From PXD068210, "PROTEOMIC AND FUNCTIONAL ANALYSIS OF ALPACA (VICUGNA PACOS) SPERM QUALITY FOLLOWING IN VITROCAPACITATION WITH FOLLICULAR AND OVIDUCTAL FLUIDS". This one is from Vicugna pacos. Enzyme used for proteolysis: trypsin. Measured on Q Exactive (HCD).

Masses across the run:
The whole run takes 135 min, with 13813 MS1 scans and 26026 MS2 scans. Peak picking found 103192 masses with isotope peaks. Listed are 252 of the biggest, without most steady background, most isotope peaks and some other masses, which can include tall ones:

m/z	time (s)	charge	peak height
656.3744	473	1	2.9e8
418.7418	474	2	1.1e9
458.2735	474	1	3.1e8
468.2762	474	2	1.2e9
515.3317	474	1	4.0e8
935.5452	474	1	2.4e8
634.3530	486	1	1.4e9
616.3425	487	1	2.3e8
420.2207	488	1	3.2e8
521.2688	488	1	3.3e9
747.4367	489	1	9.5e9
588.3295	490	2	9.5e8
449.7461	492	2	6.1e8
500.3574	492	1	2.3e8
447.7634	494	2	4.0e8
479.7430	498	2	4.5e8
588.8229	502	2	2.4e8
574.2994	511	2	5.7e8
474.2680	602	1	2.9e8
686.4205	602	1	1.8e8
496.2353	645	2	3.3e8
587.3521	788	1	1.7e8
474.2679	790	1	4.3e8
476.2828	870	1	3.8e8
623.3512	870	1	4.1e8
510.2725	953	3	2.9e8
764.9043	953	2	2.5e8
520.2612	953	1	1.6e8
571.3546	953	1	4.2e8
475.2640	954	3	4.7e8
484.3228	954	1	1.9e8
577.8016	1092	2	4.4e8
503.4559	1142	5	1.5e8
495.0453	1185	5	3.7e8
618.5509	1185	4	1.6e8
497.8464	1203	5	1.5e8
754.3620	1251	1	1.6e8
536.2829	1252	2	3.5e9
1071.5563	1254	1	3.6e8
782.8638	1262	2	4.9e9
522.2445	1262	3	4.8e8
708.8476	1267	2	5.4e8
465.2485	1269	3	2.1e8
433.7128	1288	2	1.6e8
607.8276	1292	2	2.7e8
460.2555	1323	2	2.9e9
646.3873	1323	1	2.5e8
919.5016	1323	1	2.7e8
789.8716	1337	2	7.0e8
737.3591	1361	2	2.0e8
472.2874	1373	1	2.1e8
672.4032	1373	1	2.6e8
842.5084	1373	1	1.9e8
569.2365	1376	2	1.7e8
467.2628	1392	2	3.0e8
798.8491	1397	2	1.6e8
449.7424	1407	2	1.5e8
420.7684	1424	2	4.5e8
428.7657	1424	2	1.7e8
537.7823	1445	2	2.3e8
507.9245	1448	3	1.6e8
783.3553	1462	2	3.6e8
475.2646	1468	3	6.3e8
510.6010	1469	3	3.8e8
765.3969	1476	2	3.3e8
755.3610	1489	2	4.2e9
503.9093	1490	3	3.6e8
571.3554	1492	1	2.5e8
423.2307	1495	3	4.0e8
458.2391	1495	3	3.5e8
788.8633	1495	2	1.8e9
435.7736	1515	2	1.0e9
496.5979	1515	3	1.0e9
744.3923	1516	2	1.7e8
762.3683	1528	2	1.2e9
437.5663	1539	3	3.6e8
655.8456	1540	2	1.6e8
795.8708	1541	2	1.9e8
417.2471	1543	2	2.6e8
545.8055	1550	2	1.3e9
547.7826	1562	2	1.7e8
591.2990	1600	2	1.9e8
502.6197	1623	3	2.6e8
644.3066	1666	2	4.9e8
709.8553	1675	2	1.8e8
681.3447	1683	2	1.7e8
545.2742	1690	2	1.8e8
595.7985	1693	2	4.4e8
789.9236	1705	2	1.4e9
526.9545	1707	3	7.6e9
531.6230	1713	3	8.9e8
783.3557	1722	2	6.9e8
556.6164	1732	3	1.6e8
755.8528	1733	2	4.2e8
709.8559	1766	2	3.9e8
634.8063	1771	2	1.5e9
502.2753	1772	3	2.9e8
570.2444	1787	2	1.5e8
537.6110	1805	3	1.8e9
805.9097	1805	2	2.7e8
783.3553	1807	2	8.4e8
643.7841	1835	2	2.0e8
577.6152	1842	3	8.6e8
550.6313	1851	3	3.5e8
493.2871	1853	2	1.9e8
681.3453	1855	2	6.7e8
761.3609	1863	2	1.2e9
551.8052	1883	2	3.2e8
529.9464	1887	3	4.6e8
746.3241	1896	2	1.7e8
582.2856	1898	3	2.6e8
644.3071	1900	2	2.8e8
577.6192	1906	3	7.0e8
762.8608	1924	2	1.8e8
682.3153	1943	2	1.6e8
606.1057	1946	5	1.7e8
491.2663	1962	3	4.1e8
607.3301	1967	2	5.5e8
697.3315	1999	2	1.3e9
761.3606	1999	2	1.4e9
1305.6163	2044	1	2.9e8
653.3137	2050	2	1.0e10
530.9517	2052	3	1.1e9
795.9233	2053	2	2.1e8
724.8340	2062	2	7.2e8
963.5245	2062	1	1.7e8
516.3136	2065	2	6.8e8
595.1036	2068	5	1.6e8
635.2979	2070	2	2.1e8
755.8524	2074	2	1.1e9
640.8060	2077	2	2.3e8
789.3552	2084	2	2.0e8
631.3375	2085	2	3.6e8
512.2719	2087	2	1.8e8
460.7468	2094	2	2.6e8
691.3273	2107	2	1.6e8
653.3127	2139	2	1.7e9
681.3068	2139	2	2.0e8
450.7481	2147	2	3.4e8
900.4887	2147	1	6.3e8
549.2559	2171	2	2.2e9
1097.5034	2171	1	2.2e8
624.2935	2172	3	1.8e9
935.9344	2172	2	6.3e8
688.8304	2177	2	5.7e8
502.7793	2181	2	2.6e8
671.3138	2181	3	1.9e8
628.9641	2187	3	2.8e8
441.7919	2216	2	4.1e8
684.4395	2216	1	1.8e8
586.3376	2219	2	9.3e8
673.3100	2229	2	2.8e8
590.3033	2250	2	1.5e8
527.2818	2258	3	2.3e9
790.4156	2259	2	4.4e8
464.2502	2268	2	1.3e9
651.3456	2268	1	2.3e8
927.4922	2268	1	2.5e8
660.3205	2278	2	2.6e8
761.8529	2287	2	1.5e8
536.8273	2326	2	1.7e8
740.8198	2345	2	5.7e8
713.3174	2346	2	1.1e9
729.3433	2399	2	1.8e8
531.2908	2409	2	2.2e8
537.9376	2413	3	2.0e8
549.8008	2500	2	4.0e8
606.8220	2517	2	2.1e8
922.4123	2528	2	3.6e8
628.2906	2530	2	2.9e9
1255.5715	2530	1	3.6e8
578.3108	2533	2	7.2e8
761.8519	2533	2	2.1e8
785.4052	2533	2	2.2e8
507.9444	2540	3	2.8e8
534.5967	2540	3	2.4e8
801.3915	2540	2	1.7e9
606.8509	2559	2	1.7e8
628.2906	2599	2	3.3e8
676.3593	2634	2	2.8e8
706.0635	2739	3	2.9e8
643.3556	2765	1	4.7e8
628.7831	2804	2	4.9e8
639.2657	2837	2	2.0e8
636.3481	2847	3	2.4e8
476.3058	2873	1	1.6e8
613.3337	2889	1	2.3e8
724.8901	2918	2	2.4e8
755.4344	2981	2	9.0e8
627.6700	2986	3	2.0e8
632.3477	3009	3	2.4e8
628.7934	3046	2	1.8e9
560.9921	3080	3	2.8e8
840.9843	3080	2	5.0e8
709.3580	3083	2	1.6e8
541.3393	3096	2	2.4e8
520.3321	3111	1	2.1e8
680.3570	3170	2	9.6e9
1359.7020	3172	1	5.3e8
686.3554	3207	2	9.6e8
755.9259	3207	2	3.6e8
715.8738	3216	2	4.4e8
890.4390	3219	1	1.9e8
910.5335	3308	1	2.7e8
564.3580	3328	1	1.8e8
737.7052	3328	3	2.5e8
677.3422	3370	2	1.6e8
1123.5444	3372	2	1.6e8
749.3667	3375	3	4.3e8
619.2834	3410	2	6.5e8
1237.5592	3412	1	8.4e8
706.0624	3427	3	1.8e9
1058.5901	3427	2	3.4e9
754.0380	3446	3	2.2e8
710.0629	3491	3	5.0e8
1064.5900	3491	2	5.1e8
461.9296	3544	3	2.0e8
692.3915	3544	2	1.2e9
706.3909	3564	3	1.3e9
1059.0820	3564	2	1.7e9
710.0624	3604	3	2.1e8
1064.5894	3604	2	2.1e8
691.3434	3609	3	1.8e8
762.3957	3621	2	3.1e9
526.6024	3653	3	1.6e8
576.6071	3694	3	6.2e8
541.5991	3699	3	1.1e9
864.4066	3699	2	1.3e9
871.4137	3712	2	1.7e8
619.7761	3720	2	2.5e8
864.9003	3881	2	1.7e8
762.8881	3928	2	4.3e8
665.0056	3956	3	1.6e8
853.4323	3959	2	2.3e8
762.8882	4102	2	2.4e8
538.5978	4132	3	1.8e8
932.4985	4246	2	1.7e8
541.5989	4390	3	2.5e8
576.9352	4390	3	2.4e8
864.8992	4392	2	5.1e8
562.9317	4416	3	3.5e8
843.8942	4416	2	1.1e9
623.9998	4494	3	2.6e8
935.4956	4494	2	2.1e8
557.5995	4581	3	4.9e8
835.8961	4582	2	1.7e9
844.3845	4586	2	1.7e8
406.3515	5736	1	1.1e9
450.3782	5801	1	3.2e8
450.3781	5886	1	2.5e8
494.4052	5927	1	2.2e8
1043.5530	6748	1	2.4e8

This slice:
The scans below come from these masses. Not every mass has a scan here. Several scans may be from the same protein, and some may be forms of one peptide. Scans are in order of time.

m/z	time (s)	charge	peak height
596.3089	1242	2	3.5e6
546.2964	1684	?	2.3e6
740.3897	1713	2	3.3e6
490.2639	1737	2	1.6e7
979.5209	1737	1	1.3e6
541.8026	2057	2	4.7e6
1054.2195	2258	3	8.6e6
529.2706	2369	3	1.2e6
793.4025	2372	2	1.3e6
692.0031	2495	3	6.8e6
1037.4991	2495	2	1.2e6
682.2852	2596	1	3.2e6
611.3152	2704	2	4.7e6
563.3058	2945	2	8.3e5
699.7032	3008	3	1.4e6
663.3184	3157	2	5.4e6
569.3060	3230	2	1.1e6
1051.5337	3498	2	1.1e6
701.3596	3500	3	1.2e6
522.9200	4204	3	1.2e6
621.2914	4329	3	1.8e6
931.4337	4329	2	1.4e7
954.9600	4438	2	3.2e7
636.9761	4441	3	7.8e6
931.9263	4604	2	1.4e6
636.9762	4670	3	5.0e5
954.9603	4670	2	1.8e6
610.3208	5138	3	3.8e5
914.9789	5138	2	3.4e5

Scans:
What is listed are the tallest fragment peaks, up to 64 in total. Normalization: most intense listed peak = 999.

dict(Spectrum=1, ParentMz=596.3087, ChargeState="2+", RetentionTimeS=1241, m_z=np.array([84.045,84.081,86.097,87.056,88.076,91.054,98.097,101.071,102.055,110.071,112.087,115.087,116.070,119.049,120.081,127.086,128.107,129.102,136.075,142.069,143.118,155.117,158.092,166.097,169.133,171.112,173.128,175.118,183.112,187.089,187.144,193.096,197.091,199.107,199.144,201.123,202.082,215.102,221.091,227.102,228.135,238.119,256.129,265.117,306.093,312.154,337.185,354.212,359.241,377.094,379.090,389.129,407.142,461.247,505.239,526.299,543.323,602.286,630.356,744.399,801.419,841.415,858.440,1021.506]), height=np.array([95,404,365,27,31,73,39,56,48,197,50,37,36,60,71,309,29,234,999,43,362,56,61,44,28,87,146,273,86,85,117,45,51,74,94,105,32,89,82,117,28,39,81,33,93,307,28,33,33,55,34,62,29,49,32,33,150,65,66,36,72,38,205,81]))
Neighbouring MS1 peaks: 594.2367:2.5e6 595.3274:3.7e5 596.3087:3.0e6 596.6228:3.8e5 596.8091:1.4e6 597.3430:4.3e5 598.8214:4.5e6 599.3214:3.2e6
Best candidate: AVYGGNSPSALR (confident, 99%)
Source protein: Amine oxidase (LOC140685357, A0A6J3B5F3)
Fragment matches: 175.118 [y1], 359.241 [y3], 543.323 [y5], 630.356 [y6], 744.399 [y7], 801.419 [y8], 858.440 [y9], 1021.506 [y10], 171.112 [b2], 158.092 [y1-NH3], 526.299 [y5-NH3], 841.415 [y9-NH3], 143.118 [a2], 193.096 [internal YG-CO], 202.082 [internal NS], 221.091 [internal YG], 238.119 [internal PSA-H2O], 256.129 [internal PSA], 86.097 [L/I immonium], 87.056 [N immonium], 112.087 [R-NH3 immonium], 136.075 [Y immonium]

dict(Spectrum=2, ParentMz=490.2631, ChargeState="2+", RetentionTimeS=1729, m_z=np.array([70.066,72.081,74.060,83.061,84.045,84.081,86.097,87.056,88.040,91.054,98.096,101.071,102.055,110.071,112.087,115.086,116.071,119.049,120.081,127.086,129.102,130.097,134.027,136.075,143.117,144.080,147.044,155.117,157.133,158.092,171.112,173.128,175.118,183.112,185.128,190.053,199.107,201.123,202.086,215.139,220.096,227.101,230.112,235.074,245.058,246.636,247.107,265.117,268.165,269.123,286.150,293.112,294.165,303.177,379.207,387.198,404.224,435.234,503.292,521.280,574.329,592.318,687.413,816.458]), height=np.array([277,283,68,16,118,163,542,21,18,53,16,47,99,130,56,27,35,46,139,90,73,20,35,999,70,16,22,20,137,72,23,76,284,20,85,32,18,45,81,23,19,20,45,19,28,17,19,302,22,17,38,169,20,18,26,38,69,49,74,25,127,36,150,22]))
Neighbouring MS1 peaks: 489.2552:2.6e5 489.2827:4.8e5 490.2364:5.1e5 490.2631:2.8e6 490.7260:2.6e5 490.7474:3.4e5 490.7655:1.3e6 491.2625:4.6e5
Best candidate: YQ(deam)LAVTQR (confident, 99%)
Source protein: Amine oxidase (LOC140685357, A0A6J3B5F3)
Fragment matches: 175.118 [y1], 303.177 [y2], 404.224 [y3], 503.292 [y4], 574.329 [y5], 687.413 [y6], 816.458 [y7], 293.112 [b2], 158.092 [y1-NH3], 286.150 [y2-NH3], 387.198 [y3-NH3], 265.117 [a2], 143.117 [internal AV-CO], 157.133 [internal LA-CO], 171.112 [internal AV], 173.128 [internal VT-CO], 183.112 [internal VT-H2O], 185.128 [internal LA], 201.123 [internal VT], 230.112 [internal TQ], 72.081 [V immonium], 74.060 [T immonium], 84.045 [Q-NH3 immonium], 86.097 [L/I immonium], 101.071 [Q immonium], 112.087 [R-NH3 immonium], 136.075 [Y immonium]

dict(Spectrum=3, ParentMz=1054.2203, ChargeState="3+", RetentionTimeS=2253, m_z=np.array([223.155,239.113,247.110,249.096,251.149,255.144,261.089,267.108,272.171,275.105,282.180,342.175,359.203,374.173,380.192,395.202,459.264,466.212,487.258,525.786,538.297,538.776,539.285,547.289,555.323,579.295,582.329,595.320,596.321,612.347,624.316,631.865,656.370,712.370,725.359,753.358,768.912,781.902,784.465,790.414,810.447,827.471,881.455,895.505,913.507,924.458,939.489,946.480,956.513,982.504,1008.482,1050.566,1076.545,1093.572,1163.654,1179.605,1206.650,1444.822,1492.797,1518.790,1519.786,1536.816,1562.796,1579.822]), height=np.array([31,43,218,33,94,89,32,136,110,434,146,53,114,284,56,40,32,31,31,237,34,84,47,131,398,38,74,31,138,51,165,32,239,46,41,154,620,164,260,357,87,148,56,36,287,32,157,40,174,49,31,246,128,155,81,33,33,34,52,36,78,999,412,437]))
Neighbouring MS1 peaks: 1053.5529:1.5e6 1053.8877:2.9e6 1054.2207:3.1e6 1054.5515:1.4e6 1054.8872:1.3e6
Best candidate: no reliable match

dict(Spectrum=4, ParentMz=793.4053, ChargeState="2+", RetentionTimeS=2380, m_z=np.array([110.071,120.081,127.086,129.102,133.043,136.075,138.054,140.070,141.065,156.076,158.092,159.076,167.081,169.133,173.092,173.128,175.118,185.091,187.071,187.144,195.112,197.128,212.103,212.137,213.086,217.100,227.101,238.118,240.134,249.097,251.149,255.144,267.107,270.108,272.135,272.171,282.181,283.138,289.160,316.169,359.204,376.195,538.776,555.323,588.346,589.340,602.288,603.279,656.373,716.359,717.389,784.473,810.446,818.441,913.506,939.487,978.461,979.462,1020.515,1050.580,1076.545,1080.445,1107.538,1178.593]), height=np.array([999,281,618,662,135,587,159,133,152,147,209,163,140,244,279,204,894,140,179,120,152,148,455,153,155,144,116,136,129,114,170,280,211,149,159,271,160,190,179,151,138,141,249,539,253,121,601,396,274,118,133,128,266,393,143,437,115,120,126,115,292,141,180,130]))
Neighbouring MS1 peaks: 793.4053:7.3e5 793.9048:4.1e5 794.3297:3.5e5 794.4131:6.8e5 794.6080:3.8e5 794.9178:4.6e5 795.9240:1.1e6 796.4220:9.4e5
Best candidate: PVPNASSDFTVQAPR (confident, 99%)
Source protein: Pantetheinase (VNN1, A0ABM5DM62)
Fragment matches: 175.118 [y1], 272.171 [y2], 818.441 [y7], 1020.515 [y9], 1107.538 [y10], 197.128 [b2], 158.092 [y1-NH3], 255.144 [y2-NH3], 169.133 [a2], 283.138 [internal PNA], 120.081 [F immonium]

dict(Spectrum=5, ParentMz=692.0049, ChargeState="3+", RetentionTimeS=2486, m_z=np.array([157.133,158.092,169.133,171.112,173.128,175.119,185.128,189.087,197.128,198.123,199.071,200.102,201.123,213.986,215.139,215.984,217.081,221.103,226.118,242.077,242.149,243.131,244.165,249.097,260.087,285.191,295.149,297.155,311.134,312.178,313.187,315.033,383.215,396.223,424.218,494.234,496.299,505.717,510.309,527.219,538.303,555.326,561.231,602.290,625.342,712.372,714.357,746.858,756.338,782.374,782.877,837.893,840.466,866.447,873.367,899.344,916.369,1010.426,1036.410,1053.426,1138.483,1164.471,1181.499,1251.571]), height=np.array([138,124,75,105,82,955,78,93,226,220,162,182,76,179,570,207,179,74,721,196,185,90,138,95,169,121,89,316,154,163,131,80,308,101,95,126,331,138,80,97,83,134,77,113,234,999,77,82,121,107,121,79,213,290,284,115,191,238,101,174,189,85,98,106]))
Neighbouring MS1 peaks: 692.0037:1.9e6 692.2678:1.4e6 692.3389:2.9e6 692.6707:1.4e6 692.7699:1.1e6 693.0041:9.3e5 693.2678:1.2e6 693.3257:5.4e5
Best candidate: unidentified

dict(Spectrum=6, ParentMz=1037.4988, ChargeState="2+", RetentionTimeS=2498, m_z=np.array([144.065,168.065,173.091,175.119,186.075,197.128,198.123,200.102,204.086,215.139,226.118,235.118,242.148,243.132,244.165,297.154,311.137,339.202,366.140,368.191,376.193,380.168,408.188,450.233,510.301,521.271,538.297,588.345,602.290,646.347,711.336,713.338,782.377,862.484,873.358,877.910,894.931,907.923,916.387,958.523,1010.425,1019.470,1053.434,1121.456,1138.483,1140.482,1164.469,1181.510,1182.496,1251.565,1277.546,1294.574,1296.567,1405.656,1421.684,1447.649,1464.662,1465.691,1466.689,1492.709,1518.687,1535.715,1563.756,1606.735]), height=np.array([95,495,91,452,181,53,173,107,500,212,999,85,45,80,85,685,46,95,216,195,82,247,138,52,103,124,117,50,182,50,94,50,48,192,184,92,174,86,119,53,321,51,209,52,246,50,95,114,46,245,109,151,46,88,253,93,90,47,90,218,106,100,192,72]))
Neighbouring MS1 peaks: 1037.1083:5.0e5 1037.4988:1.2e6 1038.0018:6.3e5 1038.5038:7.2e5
Best candidate: unidentified

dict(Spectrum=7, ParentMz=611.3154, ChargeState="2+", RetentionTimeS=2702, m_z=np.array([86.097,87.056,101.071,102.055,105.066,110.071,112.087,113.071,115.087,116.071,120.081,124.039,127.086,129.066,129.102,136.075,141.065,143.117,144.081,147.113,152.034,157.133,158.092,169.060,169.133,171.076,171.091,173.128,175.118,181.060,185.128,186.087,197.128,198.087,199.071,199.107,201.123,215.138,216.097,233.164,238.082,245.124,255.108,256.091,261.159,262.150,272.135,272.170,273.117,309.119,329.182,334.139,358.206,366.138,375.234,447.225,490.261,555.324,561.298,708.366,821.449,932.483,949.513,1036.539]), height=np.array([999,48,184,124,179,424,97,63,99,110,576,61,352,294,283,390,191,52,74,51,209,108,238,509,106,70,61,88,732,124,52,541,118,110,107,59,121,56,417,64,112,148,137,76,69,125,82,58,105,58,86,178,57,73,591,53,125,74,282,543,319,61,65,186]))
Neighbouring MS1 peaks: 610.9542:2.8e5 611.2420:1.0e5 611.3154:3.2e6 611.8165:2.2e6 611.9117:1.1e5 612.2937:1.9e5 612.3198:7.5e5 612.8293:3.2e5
Best candidate: GQSQLFADLSR (confident, 99%)
Source protein: a variant or close relative of Amine oxidase (LOC140685357, A0A6J3B5F3)
Fragment matches: 175.118 [y1], 262.150 [y2], 375.234 [y3], 490.261 [y4], 561.298 [y5], 708.366 [y6], 821.449 [y7], 949.513 [y8], 1036.539 [y9], 186.087 [b2], 273.117 [b3], 358.206 [y3-NH3], 932.483 [y8-NH3], 169.060 [b2-NH3], 255.108 [b3-H2O], 256.091 [b3-NH3], 158.092 [a2], 245.124 [a3], 173.128 [internal LS-CO], 198.087 [internal QS-H2O], 201.123 [internal LS], 216.097 [internal QS], 233.164 [internal LF-CO], 261.159 [internal LF], 329.182 [internal SQL], 334.139 [internal FAD], 447.225 [internal LFAD], 86.097 [L/I immonium], 101.071 [Q immonium], 112.087 [R-NH3 immonium], 120.081 [F immonium]

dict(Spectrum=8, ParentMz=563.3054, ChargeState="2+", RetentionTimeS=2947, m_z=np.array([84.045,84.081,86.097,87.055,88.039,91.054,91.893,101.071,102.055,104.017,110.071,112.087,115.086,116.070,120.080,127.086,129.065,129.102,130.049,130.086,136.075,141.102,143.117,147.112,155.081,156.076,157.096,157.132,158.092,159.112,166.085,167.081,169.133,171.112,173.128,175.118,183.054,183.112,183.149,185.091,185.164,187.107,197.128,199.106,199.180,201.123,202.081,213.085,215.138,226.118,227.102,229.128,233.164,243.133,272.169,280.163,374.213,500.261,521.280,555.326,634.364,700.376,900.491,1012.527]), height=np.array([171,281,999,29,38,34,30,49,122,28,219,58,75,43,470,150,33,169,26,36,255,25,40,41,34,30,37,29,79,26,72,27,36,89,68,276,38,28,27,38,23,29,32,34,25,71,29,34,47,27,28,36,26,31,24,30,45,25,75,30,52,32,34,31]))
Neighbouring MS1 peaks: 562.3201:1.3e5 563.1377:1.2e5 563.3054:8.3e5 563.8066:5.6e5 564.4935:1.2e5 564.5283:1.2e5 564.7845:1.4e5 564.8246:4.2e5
Best candidate: IGSSFLFGAAR (confident, 99%)
Source protein: Amine oxidase (LOC140685357, A0A6J3B5F3)
Fragment matches: 175.118 [y1], 374.213 [y4], 521.280 [y5], 634.364 [y6], 171.112 [b2], 158.092 [y1-NH3], 229.128 [y2-NH3], 143.117 [a2], 101.071 [internal GA-CO], 129.065 [internal GA], 86.097 [L/I immonium], 112.087 [R-NH3 immonium], 120.080 [F immonium]

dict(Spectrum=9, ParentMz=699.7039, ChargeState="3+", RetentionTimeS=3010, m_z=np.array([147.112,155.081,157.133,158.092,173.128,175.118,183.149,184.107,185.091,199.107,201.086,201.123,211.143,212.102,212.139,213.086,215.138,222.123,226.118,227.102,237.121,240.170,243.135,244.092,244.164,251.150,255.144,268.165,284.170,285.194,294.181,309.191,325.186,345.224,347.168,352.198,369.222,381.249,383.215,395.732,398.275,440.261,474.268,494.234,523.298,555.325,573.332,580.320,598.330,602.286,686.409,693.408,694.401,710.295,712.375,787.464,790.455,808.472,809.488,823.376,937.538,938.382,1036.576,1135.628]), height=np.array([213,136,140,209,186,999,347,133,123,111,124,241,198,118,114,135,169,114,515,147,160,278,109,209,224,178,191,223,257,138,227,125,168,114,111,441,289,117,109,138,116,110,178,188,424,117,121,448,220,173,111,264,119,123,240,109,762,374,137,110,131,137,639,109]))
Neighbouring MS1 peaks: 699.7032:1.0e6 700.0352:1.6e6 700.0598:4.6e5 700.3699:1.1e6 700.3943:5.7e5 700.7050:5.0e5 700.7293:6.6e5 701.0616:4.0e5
Best candidate: K(carb)LLETEDQAAFPLGTAPPR (doubtful, 35%); or (carb)-KLLETEDQAAFPLGTAPPR (doubtful, 5%)
Too few site-determining ions to place the modification firmly.
Source protein: Amine oxidase (LOC140685357, A0A6J3B5F3), if the peptide is right
Fragment matches, taking the likeliest candidate: 175.118 [y1], 369.222 [y3], 440.261 [y4], 598.330 [y6], 808.472 [y8], 285.194 [b2], 398.275 [b3], 158.092 [y1-NH3], 255.144 [y2-NH3], 352.198 [y3-NH3], 523.298 [y5-H2O], 580.320 [y6-H2O], 693.408 [y7-H2O], 790.455 [y8-H2O], 395.732 [y8-H2O++], 937.538 [y9-H2O], 268.165 [b2-NH3], 381.249 [b3-NH3], 183.149 [internal PL-CO], 211.143 [internal PL], 215.138 [internal LE-CO], 243.135 [internal LE], 244.092 [internal DQ]

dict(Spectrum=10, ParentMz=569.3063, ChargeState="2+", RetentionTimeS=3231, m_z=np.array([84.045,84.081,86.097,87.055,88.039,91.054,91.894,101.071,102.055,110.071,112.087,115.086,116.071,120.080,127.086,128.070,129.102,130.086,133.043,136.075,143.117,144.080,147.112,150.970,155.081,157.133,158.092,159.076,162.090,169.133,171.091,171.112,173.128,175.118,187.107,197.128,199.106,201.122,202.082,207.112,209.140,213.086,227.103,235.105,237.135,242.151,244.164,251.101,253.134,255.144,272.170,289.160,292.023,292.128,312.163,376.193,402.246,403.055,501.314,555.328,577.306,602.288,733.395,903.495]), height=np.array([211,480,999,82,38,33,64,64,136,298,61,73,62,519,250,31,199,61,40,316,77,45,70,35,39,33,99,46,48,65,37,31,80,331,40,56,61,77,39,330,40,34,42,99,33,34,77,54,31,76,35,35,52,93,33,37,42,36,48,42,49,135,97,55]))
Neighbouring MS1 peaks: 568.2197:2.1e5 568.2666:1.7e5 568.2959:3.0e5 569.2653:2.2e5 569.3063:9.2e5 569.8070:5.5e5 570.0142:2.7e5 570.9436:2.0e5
Best candidate: SFGLGVFTGPR (confident, 99%)
Source protein: Amine oxidase (LOC140685357, A0A6J3B5F3)
Fragment matches: 175.118 [y1], 272.170 [y2], 577.306 [y5], 289.160 [y5++], 733.395 [y7], 903.495 [y9], 235.105 [b2], 292.128 [b3], 158.092 [y1-NH3], 255.144 [y2-NH3], 312.163 [y3-NH3], 207.112 [a2], 127.086 [internal GP-CO], 143.117 [internal GL-CO], 155.081 [internal GP], 159.076 [internal TG], 171.112 [internal GL], 86.097 [L/I immonium], 112.087 [R-NH3 immonium], 120.080 [F immonium]

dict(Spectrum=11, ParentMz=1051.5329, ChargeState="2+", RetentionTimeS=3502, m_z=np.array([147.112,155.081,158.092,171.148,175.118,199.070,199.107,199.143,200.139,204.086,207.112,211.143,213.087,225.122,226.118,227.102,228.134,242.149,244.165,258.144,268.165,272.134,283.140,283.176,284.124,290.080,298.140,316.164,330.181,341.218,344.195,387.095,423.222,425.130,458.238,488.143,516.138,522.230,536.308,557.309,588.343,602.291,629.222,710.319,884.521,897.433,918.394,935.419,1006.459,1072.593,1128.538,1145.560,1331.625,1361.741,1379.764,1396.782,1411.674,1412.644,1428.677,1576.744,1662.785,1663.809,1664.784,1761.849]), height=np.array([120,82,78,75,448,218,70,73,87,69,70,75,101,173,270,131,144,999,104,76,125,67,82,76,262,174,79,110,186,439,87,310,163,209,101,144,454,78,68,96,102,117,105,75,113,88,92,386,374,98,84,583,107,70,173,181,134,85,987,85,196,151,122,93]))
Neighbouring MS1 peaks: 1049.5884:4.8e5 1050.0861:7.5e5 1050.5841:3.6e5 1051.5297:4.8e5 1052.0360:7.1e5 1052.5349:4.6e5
Best candidate: IQVVSFPGEPLPQTSSMER (confident, 99%)
Source protein: Amine oxidase (LOC140685357, A0A6J3B5F3)
Fragment matches: 175.118 [y1], 522.230 [y4], 710.319 [y6], 935.419 [y8], 1145.560 [y10], 1331.625 [y12], 1428.677 [y13], 1662.785 [y15], 1761.849 [y16], 242.149 [b2], 341.218 [b3], 158.092 [y1-NH3], 918.394 [y8-NH3], 1128.538 [y10-NH3], 225.122 [b2-NH3], 155.081 [internal PG], 171.148 [internal VV-CO], 199.107 [internal EP-CO], 199.143 [internal VV], 200.139 [internal QV-CO], 211.143 [internal PL], 226.118 [internal PQ], 227.102 [internal EP], 228.134 [internal QV], 284.124 [internal PGE]

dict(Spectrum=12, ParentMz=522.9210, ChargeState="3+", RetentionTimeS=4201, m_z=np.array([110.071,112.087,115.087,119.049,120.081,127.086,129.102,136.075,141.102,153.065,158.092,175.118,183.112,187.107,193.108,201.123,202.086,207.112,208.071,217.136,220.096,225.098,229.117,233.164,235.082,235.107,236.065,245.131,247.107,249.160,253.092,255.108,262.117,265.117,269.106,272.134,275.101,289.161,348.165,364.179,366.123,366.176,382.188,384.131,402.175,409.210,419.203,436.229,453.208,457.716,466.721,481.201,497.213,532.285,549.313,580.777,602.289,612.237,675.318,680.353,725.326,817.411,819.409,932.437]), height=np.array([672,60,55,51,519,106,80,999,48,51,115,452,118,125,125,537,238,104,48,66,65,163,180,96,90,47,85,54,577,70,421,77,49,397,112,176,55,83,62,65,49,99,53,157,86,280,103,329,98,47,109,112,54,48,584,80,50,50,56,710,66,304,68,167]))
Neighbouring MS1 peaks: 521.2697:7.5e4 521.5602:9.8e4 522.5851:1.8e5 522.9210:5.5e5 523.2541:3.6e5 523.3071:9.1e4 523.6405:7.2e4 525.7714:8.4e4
Best candidate: EYLDIDHMIFNR selected as M+1 (confident, 99%)
Source protein: Amine oxidase (LOC140685357, A0A6J3B5F3)
Fragment matches: 175.118 [y1], 289.161 [y2], 436.229 [y3], 549.313 [y4], 680.353 [y5], 817.411 [y6], 409.210 [y6++], 932.437 [y7], 466.721 [y7++], 580.777 [y9++], 158.092 [y1-NH3], 272.134 [y2-NH3], 419.203 [y3-NH3], 532.285 [y4-NH3], 457.716 [y7-H2O++], 275.101 [b2-H2O], 265.117 [a2], 201.123 [internal LD-CO], 217.136 [internal MI-CO], 225.098 [internal DH-CO], 229.117 [internal LD], 245.131 [internal MI], 253.092 [internal DH], 262.117 [internal FN], 269.106 [internal HM], 366.176 [internal IDH], 382.188 [internal HMI], 384.131 [internal DHM], 481.201 [internal DIDH], 497.213 [internal IDHM], 110.071 [H immonium], 112.087 [R-NH3 immonium], 120.081 [F immonium], 136.075 [Y immonium]

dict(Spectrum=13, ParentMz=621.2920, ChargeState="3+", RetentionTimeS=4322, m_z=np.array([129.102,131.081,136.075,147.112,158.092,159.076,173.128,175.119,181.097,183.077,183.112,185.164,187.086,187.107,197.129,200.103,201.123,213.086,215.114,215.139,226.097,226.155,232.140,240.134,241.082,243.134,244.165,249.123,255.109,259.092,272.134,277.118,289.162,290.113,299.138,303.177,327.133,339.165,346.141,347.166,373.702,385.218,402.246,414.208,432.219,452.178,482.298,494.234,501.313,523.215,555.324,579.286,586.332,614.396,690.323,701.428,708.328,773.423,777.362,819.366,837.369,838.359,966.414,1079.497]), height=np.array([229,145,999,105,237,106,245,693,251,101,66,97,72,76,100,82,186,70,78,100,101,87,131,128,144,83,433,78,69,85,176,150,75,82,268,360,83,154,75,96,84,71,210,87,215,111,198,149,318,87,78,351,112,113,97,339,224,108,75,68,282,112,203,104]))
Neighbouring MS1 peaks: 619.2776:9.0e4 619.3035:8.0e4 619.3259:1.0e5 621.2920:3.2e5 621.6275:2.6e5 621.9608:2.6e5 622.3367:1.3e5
Best candidate: YYGSLAQLEEEFEAGR (confident, 99%)
Source protein: Amine oxidase (LOC140685357, A0A6J3B5F3)
Fragment matches: 175.119 [y1], 232.140 [y2], 303.177 [y3], 432.219 [y4], 579.286 [y5], 708.328 [y6], 837.369 [y7], 966.414 [y8], 1079.497 [y9], 327.133 [b2], 158.092 [y1-NH3], 215.114 [y2-NH3], 414.208 [y4-H2O], 690.323 [y6-H2O], 819.366 [y7-H2O], 299.138 [a2], 173.128 [internal SL-CO], 183.112 [internal SL-H2O], 200.103 [internal AQ], 201.123 [internal SL], 215.139 [internal LE-CO], 241.082 [internal EE-H2O], 243.134 [internal LE], 249.123 [internal EF-CO], 259.092 [internal EE], 277.118 [internal EF], 136.075 [Y immonium]

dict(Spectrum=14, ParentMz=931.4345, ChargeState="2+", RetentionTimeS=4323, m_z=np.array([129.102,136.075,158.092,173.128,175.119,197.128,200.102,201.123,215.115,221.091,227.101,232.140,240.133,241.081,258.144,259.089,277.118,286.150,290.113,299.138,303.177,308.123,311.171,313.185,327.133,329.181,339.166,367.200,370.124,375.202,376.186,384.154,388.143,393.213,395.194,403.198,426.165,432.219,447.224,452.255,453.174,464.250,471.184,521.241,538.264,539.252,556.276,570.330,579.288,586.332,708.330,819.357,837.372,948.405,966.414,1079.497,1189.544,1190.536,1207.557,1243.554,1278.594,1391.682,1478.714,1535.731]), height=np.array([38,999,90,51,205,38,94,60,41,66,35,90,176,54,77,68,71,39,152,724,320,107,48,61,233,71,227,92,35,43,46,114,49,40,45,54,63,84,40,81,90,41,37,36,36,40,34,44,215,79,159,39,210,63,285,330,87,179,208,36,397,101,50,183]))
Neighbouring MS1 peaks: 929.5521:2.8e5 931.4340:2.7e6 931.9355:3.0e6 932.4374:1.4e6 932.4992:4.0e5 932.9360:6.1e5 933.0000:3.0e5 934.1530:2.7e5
Same neutral mass as scan 13, in a different charge state and at about the same time. Recurring here: that scan's y2, y3, y4, y5, y6, y7, y8 and y9.
Best candidate: YYGSLAQLEEEFEAGR (confident, 99%)
Source protein: Amine oxidase (LOC140685357, A0A6J3B5F3)
Fragment matches: 175.119 [y1], 232.140 [y2], 303.177 [y3], 432.219 [y4], 579.288 [y5], 708.330 [y6], 837.372 [y7], 966.414 [y8], 1079.497 [y9], 1207.557 [y10], 1278.594 [y11], 1391.682 [y12], 1478.714 [y13], 1535.731 [y14], 327.133 [b2], 384.154 [b3], 471.184 [b4], 158.092 [y1-NH3], 215.115 [y2-NH3], 286.150 [y3-NH3], 819.357 [y7-H2O], 948.405 [y8-H2O], 1189.544 [y10-H2O], 1190.536 [y10-NH3], 453.174 [b4-H2O], 299.138 [a2], 173.128 [internal SL-CO], 200.102 [internal AQ], 201.123 [internal SL], 221.091 [internal YG], 240.133 [internal GSL-H2O], 241.081 [internal EE-H2O], 258.144 [internal GSL], 259.089 [internal EE], 277.118 [internal EF], 290.113 [internal YGS-H2O], 308.123 [internal YGS], 313.185 [internal LAQ], 329.181 [internal GSLA], 136.075 [Y immonium]

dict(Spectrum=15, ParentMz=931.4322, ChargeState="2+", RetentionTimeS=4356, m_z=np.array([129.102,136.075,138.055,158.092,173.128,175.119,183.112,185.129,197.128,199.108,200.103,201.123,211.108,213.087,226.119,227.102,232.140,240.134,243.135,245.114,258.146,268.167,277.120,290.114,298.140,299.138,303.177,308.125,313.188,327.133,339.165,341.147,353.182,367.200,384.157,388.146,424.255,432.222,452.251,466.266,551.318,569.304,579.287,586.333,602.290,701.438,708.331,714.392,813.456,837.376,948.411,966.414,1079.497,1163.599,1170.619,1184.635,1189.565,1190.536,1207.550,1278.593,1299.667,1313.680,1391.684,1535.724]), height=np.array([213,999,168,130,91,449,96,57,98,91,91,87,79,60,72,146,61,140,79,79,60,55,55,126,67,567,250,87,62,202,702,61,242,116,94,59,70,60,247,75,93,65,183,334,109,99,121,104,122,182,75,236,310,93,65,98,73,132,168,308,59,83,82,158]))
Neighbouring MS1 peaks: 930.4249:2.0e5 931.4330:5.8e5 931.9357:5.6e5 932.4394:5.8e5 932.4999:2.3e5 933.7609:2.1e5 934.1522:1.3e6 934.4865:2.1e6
The same neutral mass as scan 13, in a different charge state. The peaks in common include scan 13's y2, y3, y4, y5, y6, y7, y8 and y9.
Best candidate: YYGSLAQLEEEFEAGR (confident, 99%)
Source protein: Amine oxidase (LOC140685357, A0A6J3B5F3)
Fragment matches: 175.119 [y1], 232.140 [y2], 303.177 [y3], 432.222 [y4], 579.287 [y5], 708.331 [y6], 837.376 [y7], 966.414 [y8], 1079.497 [y9], 1207.550 [y10], 1278.593 [y11], 1391.684 [y12], 1535.724 [y14], 327.133 [b2], 384.157 [b3], 158.092 [y1-NH3], 948.411 [y8-H2O], 1190.536 [y10-NH3], 299.138 [a2], 173.128 [internal SL-CO], 183.112 [internal SL-H2O], 185.129 [internal LA], 200.103 [internal AQ], 201.123 [internal SL], 240.134 [internal GSL-H2O], 243.135 [internal LE], 258.146 [internal GSL], 277.120 [internal EF], 290.114 [internal YGS-H2O], 308.125 [internal YGS], 313.188 [internal LAQ], 136.075 [Y immonium]

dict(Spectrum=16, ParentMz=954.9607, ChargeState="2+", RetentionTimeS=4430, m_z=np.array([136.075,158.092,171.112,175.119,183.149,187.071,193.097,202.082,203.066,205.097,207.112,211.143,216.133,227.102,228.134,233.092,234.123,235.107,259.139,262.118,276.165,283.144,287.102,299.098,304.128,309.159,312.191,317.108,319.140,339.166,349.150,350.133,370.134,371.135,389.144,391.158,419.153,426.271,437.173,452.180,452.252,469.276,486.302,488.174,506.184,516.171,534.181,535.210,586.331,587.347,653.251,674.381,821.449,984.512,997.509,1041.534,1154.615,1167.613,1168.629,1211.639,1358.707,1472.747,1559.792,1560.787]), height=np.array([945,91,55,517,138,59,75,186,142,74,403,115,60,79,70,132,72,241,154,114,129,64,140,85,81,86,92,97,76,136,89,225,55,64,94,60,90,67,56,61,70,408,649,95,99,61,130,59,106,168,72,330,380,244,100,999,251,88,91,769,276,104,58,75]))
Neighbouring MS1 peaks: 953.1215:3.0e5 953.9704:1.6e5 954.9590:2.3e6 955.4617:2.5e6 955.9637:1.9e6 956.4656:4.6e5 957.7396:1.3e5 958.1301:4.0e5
Best candidate: YADSNFGLGYFSTPLTR (confident, 99%)
Source protein: Amine oxidase (LOC140685357, A0A6J3B5F3)
Fragment matches: 175.119 [y1], 276.165 [y2], 486.302 [y4], 587.347 [y5], 674.381 [y6], 821.449 [y7], 984.512 [y8], 1041.534 [y9], 1154.615 [y10], 1211.639 [y11], 1358.707 [y12], 1472.747 [y13], 1559.792 [y14], 235.107 [b2], 350.133 [b3], 158.092 [y1-NH3], 259.139 [y2-NH3], 469.276 [y4-NH3], 419.153 [b4-H2O], 534.181 [b5-NH3], 207.112 [a2], 171.112 [internal GL], 183.149 [internal PL-CO], 187.071 [internal AD], 202.082 [internal SN], 203.066 [internal DS], 205.097 [internal FG], 211.143 [internal PL], 228.134 [internal GLG], 234.123 [internal NF-CO], 262.118 [internal NF], 299.098 [internal DSN-H2O], 312.191 [internal TPL], 317.108 [internal DSN], 319.140 [internal NFG], 349.150 [internal SNF], 136.075 [Y immonium], 1560.787 [y14 M+1]

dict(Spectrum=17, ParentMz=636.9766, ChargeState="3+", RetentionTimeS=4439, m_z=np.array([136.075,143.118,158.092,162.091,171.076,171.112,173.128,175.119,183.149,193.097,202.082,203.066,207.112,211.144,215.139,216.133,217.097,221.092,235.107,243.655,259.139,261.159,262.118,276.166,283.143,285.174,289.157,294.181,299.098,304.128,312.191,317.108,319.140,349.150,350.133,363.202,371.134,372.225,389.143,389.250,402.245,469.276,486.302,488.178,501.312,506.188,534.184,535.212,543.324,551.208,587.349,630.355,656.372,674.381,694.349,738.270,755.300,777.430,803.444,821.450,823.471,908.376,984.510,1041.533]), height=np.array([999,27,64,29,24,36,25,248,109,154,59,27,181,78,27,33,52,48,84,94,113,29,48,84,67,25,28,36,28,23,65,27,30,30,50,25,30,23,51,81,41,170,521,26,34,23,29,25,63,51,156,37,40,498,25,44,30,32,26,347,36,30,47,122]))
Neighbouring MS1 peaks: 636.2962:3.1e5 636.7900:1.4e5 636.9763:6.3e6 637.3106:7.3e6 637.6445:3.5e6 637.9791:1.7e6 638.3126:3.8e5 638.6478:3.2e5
The same neutral mass as scan 16, in a different charge state and at about the same time. Shared peaks include that scan's y1, y2, y4, y5, y6, y7, y8 and y9.
Best candidate: YADSNFGLGYFSTPLTR (confident, 99%)
Source protein: Amine oxidase (LOC140685357, A0A6J3B5F3)
Fragment matches: 175.119 [y1], 276.166 [y2], 389.250 [y3], 486.302 [y4], 243.655 [y4++], 587.349 [y5], 294.181 [y5++], 674.381 [y6], 821.450 [y7], 984.510 [y8], 1041.533 [y9], 235.107 [b2], 350.133 [b3], 551.208 [b5], 755.300 [b7], 158.092 [y1-NH3], 259.139 [y2-NH3], 372.225 [y3-NH3], 469.276 [y4-NH3], 285.174 [y5-H2O++], 656.372 [y6-H2O], 803.444 [y7-H2O], 217.097 [b2-H2O], 534.184 [b5-NH3], 738.270 [b7-NH3], 908.376 [b9-NH3], 207.112 [a2], 143.118 [internal GL-CO], 171.112 [internal GL], 183.149 [internal PL-CO], 193.097 [internal GY-CO], 202.082 [internal SN], 203.066 [internal DS], 211.144 [internal PL], 215.139 [internal LT], 221.092 [internal GY], 262.118 [internal NF], 299.098 [internal DSN-H2O], 312.191 [internal TPL], 317.108 [internal DSN], 319.140 [internal NFG], 349.150 [internal SNF], 136.075 [Y immonium]

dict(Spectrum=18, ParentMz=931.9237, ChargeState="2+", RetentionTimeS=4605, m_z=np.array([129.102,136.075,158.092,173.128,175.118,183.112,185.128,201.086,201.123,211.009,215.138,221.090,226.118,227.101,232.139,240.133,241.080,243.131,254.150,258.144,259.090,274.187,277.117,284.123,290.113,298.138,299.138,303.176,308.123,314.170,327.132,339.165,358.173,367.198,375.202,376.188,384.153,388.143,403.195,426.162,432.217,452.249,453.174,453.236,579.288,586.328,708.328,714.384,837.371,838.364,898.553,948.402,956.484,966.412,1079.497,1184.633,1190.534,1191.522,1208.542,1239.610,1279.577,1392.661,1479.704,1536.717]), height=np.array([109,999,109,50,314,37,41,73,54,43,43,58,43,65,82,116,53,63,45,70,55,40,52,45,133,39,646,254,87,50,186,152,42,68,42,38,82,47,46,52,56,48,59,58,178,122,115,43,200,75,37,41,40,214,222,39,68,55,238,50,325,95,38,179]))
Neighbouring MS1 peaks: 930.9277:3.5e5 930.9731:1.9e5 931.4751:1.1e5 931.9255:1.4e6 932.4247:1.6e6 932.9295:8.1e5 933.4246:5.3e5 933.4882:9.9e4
Relative to scan 14, the neutral mass is about 0.98 Da heavier. Recurring here: that scan's y2, y3, y4, y5, y6, y7, y8 and y9. Shifted by that mass: scan 14's y10 to 1208.542, y11 to 1279.577, y12 to 1392.661, y13 to 1479.704, y14 to 1536.717.
Best candidate: YYGSLAQ(deam)LEEEFEAGR (confident, 99%)
Source protein: Amine oxidase (LOC140685357, A0A6J3B5F3)
Fragment matches: 175.118 [y1], 232.139 [y2], 303.176 [y3], 432.217 [y4], 579.288 [y5], 708.328 [y6], 837.371 [y7], 966.412 [y8], 1079.497 [y9], 1208.542 [y10], 1279.577 [y11], 1392.661 [y12], 1479.704 [y13], 1536.717 [y14], 327.132 [b2], 384.153 [b3], 158.092 [y1-NH3], 948.402 [y8-H2O], 1190.534 [y10-H2O], 1191.522 [y10-NH3], 453.174 [b4-H2O], 299.138 [a2], 173.128 [internal SL-CO], 183.112 [internal SL-H2O], 185.128 [internal LA], 201.086 [internal AQ(deam)], 201.123 [internal SL], 215.138 [internal Q(deam)L-CO], 221.090 [internal YG], 240.133 [internal GSL-H2O], 241.080 [internal EE-H2O], 243.131 [internal Q(deam)L], 258.144 [internal GSL], 259.090 [internal EE], 277.117 [internal EF], 290.113 [internal YGS-H2O], 308.123 [internal YGS], 314.170 [internal LAQ(deam)], 136.075 [Y immonium]

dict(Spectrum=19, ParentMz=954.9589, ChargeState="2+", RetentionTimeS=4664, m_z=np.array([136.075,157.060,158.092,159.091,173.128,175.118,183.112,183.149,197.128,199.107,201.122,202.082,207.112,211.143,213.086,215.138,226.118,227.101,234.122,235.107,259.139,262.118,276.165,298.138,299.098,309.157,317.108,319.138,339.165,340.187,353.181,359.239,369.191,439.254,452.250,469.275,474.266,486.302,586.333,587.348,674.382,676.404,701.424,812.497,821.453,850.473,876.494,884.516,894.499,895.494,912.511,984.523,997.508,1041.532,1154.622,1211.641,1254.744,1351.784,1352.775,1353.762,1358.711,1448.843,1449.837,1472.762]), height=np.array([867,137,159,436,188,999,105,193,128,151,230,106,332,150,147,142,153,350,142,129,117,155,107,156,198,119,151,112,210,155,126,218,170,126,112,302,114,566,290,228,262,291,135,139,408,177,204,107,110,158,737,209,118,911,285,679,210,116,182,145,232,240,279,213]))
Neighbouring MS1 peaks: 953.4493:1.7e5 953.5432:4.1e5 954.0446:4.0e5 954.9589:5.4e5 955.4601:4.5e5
Same precursor as scan 16, but 4 min later. Recurring here: that scan's y6, y7, y8, y9, y10, y11, y12 and y13.
Best candidate: YADSNFGLGYFSTPLTR (confident, 99%)
Source protein: Amine oxidase (LOC140685357, A0A6J3B5F3)
Fragment matches: 175.118 [y1], 276.165 [y2], 486.302 [y4], 587.348 [y5], 674.382 [y6], 821.453 [y7], 984.523 [y8], 1041.532 [y9], 1154.622 [y10], 1211.641 [y11], 1358.711 [y12], 1472.762 [y13], 235.107 [b2], 158.092 [y1-NH3], 259.139 [y2-NH3], 469.275 [y4-NH3], 207.112 [a2], 183.149 [internal PL-CO], 197.128 [internal LT-H2O], 199.107 [internal TP], 202.082 [internal SN], 211.143 [internal PL], 215.138 [internal LT], 234.122 [internal NF-CO], 262.118 [internal NF], 299.098 [internal DSN-H2O], 317.108 [internal DSN], 319.138 [internal NFG], 136.075 [Y immonium]

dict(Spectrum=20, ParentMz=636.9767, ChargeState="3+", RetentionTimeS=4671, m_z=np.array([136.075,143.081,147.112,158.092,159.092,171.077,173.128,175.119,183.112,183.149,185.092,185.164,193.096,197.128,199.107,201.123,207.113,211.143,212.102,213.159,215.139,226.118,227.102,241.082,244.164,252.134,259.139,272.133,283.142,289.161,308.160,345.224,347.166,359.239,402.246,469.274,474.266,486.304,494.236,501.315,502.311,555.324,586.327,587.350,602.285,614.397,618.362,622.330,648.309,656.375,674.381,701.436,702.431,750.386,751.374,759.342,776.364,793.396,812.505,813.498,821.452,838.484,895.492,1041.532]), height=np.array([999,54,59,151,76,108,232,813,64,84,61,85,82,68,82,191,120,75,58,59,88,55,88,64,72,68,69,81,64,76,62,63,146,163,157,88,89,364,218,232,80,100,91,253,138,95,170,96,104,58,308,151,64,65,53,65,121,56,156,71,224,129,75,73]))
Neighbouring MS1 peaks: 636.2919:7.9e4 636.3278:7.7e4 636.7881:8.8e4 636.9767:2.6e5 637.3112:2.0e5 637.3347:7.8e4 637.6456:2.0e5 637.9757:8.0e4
Same precursor as scan 17, but 4 min later. Shared peaks include that scan's y1, y4, y5, y6, y7 and y9.
Best candidate: YADSNFGLGYFSTPLTR (fairly confident, 90%)
Source protein: Amine oxidase (LOC140685357, A0A6J3B5F3)
Fragment matches: 175.119 [y1], 486.304 [y4], 587.350 [y5], 674.381 [y6], 821.452 [y7], 1041.532 [y9], 158.092 [y1-NH3], 259.139 [y2-NH3], 469.274 [y4-NH3], 656.375 [y6-H2O], 207.113 [a2], 183.149 [internal PL-CO], 197.128 [internal LT-H2O], 199.107 [internal TP], 211.143 [internal PL], 215.139 [internal LT], 136.075 [Y immonium]

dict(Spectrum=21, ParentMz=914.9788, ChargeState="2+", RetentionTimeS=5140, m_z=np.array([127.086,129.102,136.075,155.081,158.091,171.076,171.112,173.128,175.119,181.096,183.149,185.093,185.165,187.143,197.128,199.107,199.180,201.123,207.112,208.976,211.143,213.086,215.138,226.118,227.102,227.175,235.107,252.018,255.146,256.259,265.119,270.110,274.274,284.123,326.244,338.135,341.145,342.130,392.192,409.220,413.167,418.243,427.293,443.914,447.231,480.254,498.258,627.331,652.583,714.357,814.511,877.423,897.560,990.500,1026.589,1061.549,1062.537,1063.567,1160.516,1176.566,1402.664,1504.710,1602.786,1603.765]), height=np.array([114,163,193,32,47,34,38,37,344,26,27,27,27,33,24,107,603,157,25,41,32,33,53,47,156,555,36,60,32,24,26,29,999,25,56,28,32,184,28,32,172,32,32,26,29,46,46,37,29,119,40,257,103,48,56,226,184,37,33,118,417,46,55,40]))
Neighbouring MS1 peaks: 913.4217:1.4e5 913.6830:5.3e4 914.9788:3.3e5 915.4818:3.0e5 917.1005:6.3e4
Best candidate: IIVTPEDAIYSFAFSR (confident, 99%)
Source protein: Pantetheinase (VNN1, A0ABM5DM62)
Fragment matches: 175.119 [y1], 409.220 [y3], 480.254 [y4], 627.331 [y5], 714.357 [y6], 877.423 [y7], 990.500 [y8], 1061.549 [y9], 1176.566 [y10], 1402.664 [y12], 1602.786 [y14], 227.175 [b2], 326.244 [b3], 427.293 [b4], 158.091 [y1-NH3], 392.192 [y3-NH3], 199.180 [a2], 171.112 [internal TP-CO], 173.128 [internal VT-CO], 181.096 [internal TP-H2O], 199.107 [internal TP], 201.123 [internal VT], 207.112 [internal SF-CO], 227.102 [internal PE], 235.107 [internal SF], 342.130 [internal PED], 413.167 [internal PEDA], 136.075 [Y immonium]

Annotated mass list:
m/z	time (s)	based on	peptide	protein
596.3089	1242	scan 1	AVYGGNSPSALR	Amine oxidase (A0A6J3B5F3)
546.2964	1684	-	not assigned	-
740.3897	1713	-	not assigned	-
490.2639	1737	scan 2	YQ(deam)LAVTQR	Amine oxidase (A0A6J3B5F3)
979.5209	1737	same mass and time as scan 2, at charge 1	YQ(deam)LAVTQR	Amine oxidase (A0A6J3B5F3)
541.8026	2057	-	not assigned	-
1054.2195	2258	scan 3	not assigned	-
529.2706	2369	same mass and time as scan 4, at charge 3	PVPNASSDFTVQAPR	VNN1
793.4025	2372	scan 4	PVPNASSDFTVQAPR	VNN1
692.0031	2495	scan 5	not assigned	-
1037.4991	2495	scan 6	not assigned	-
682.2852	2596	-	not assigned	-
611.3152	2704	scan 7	GQSQLFADLSR	a variant or close relative of Amine oxidase (A0A6J3B5F3)
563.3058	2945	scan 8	IGSSFLFGAAR	Amine oxidase (A0A6J3B5F3)
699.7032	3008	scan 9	K(carb)LLETEDQAAFPLGTAPPR (only a guess)	Amine oxidase (A0A6J3B5F3), if the peptide is right
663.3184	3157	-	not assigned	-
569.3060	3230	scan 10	SFGLGVFTGPR	Amine oxidase (A0A6J3B5F3)
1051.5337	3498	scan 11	IQVVSFPGEPLPQTSSMER	Amine oxidase (A0A6J3B5F3)
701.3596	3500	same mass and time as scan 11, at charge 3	IQVVSFPGEPLPQTSSMER	Amine oxidase (A0A6J3B5F3)
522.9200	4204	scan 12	EYLDIDHMIFNR selected as M+1	Amine oxidase (A0A6J3B5F3)
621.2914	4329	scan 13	YYGSLAQLEEEFEAGR	Amine oxidase (A0A6J3B5F3)
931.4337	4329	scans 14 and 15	YYGSLAQLEEEFEAGR	Amine oxidase (A0A6J3B5F3)
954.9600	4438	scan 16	YADSNFGLGYFSTPLTR	Amine oxidase (A0A6J3B5F3)
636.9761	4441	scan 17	YADSNFGLGYFSTPLTR	Amine oxidase (A0A6J3B5F3)
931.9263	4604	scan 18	YYGSLAQ(deam)LEEEFEAGR	Amine oxidase (A0A6J3B5F3)
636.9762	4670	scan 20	YADSNFGLGYFSTPLTR	Amine oxidase (A0A6J3B5F3)
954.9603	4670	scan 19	YADSNFGLGYFSTPLTR	Amine oxidase (A0A6J3B5F3)
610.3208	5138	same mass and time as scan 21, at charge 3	IIVTPEDAIYSFAFSR	VNN1
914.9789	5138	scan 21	IIVTPEDAIYSFAFSR	VNN1

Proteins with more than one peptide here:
- Scans 1, 2, 7, 8, 10, 11, 12, 13, 14, 15, 16, 17, 18, 19 and 20: 9 peptides of Amine oxidase (LOC140685357, A0A6J3B5F3) or of its close relatives. Scan 9 may belong here too.
- Scans 4 and 21: 2 peptides of Pantetheinase (VNN1, A0ABM5DM62). These scans cover residues 100-115 and 510-524 of its 538 residues.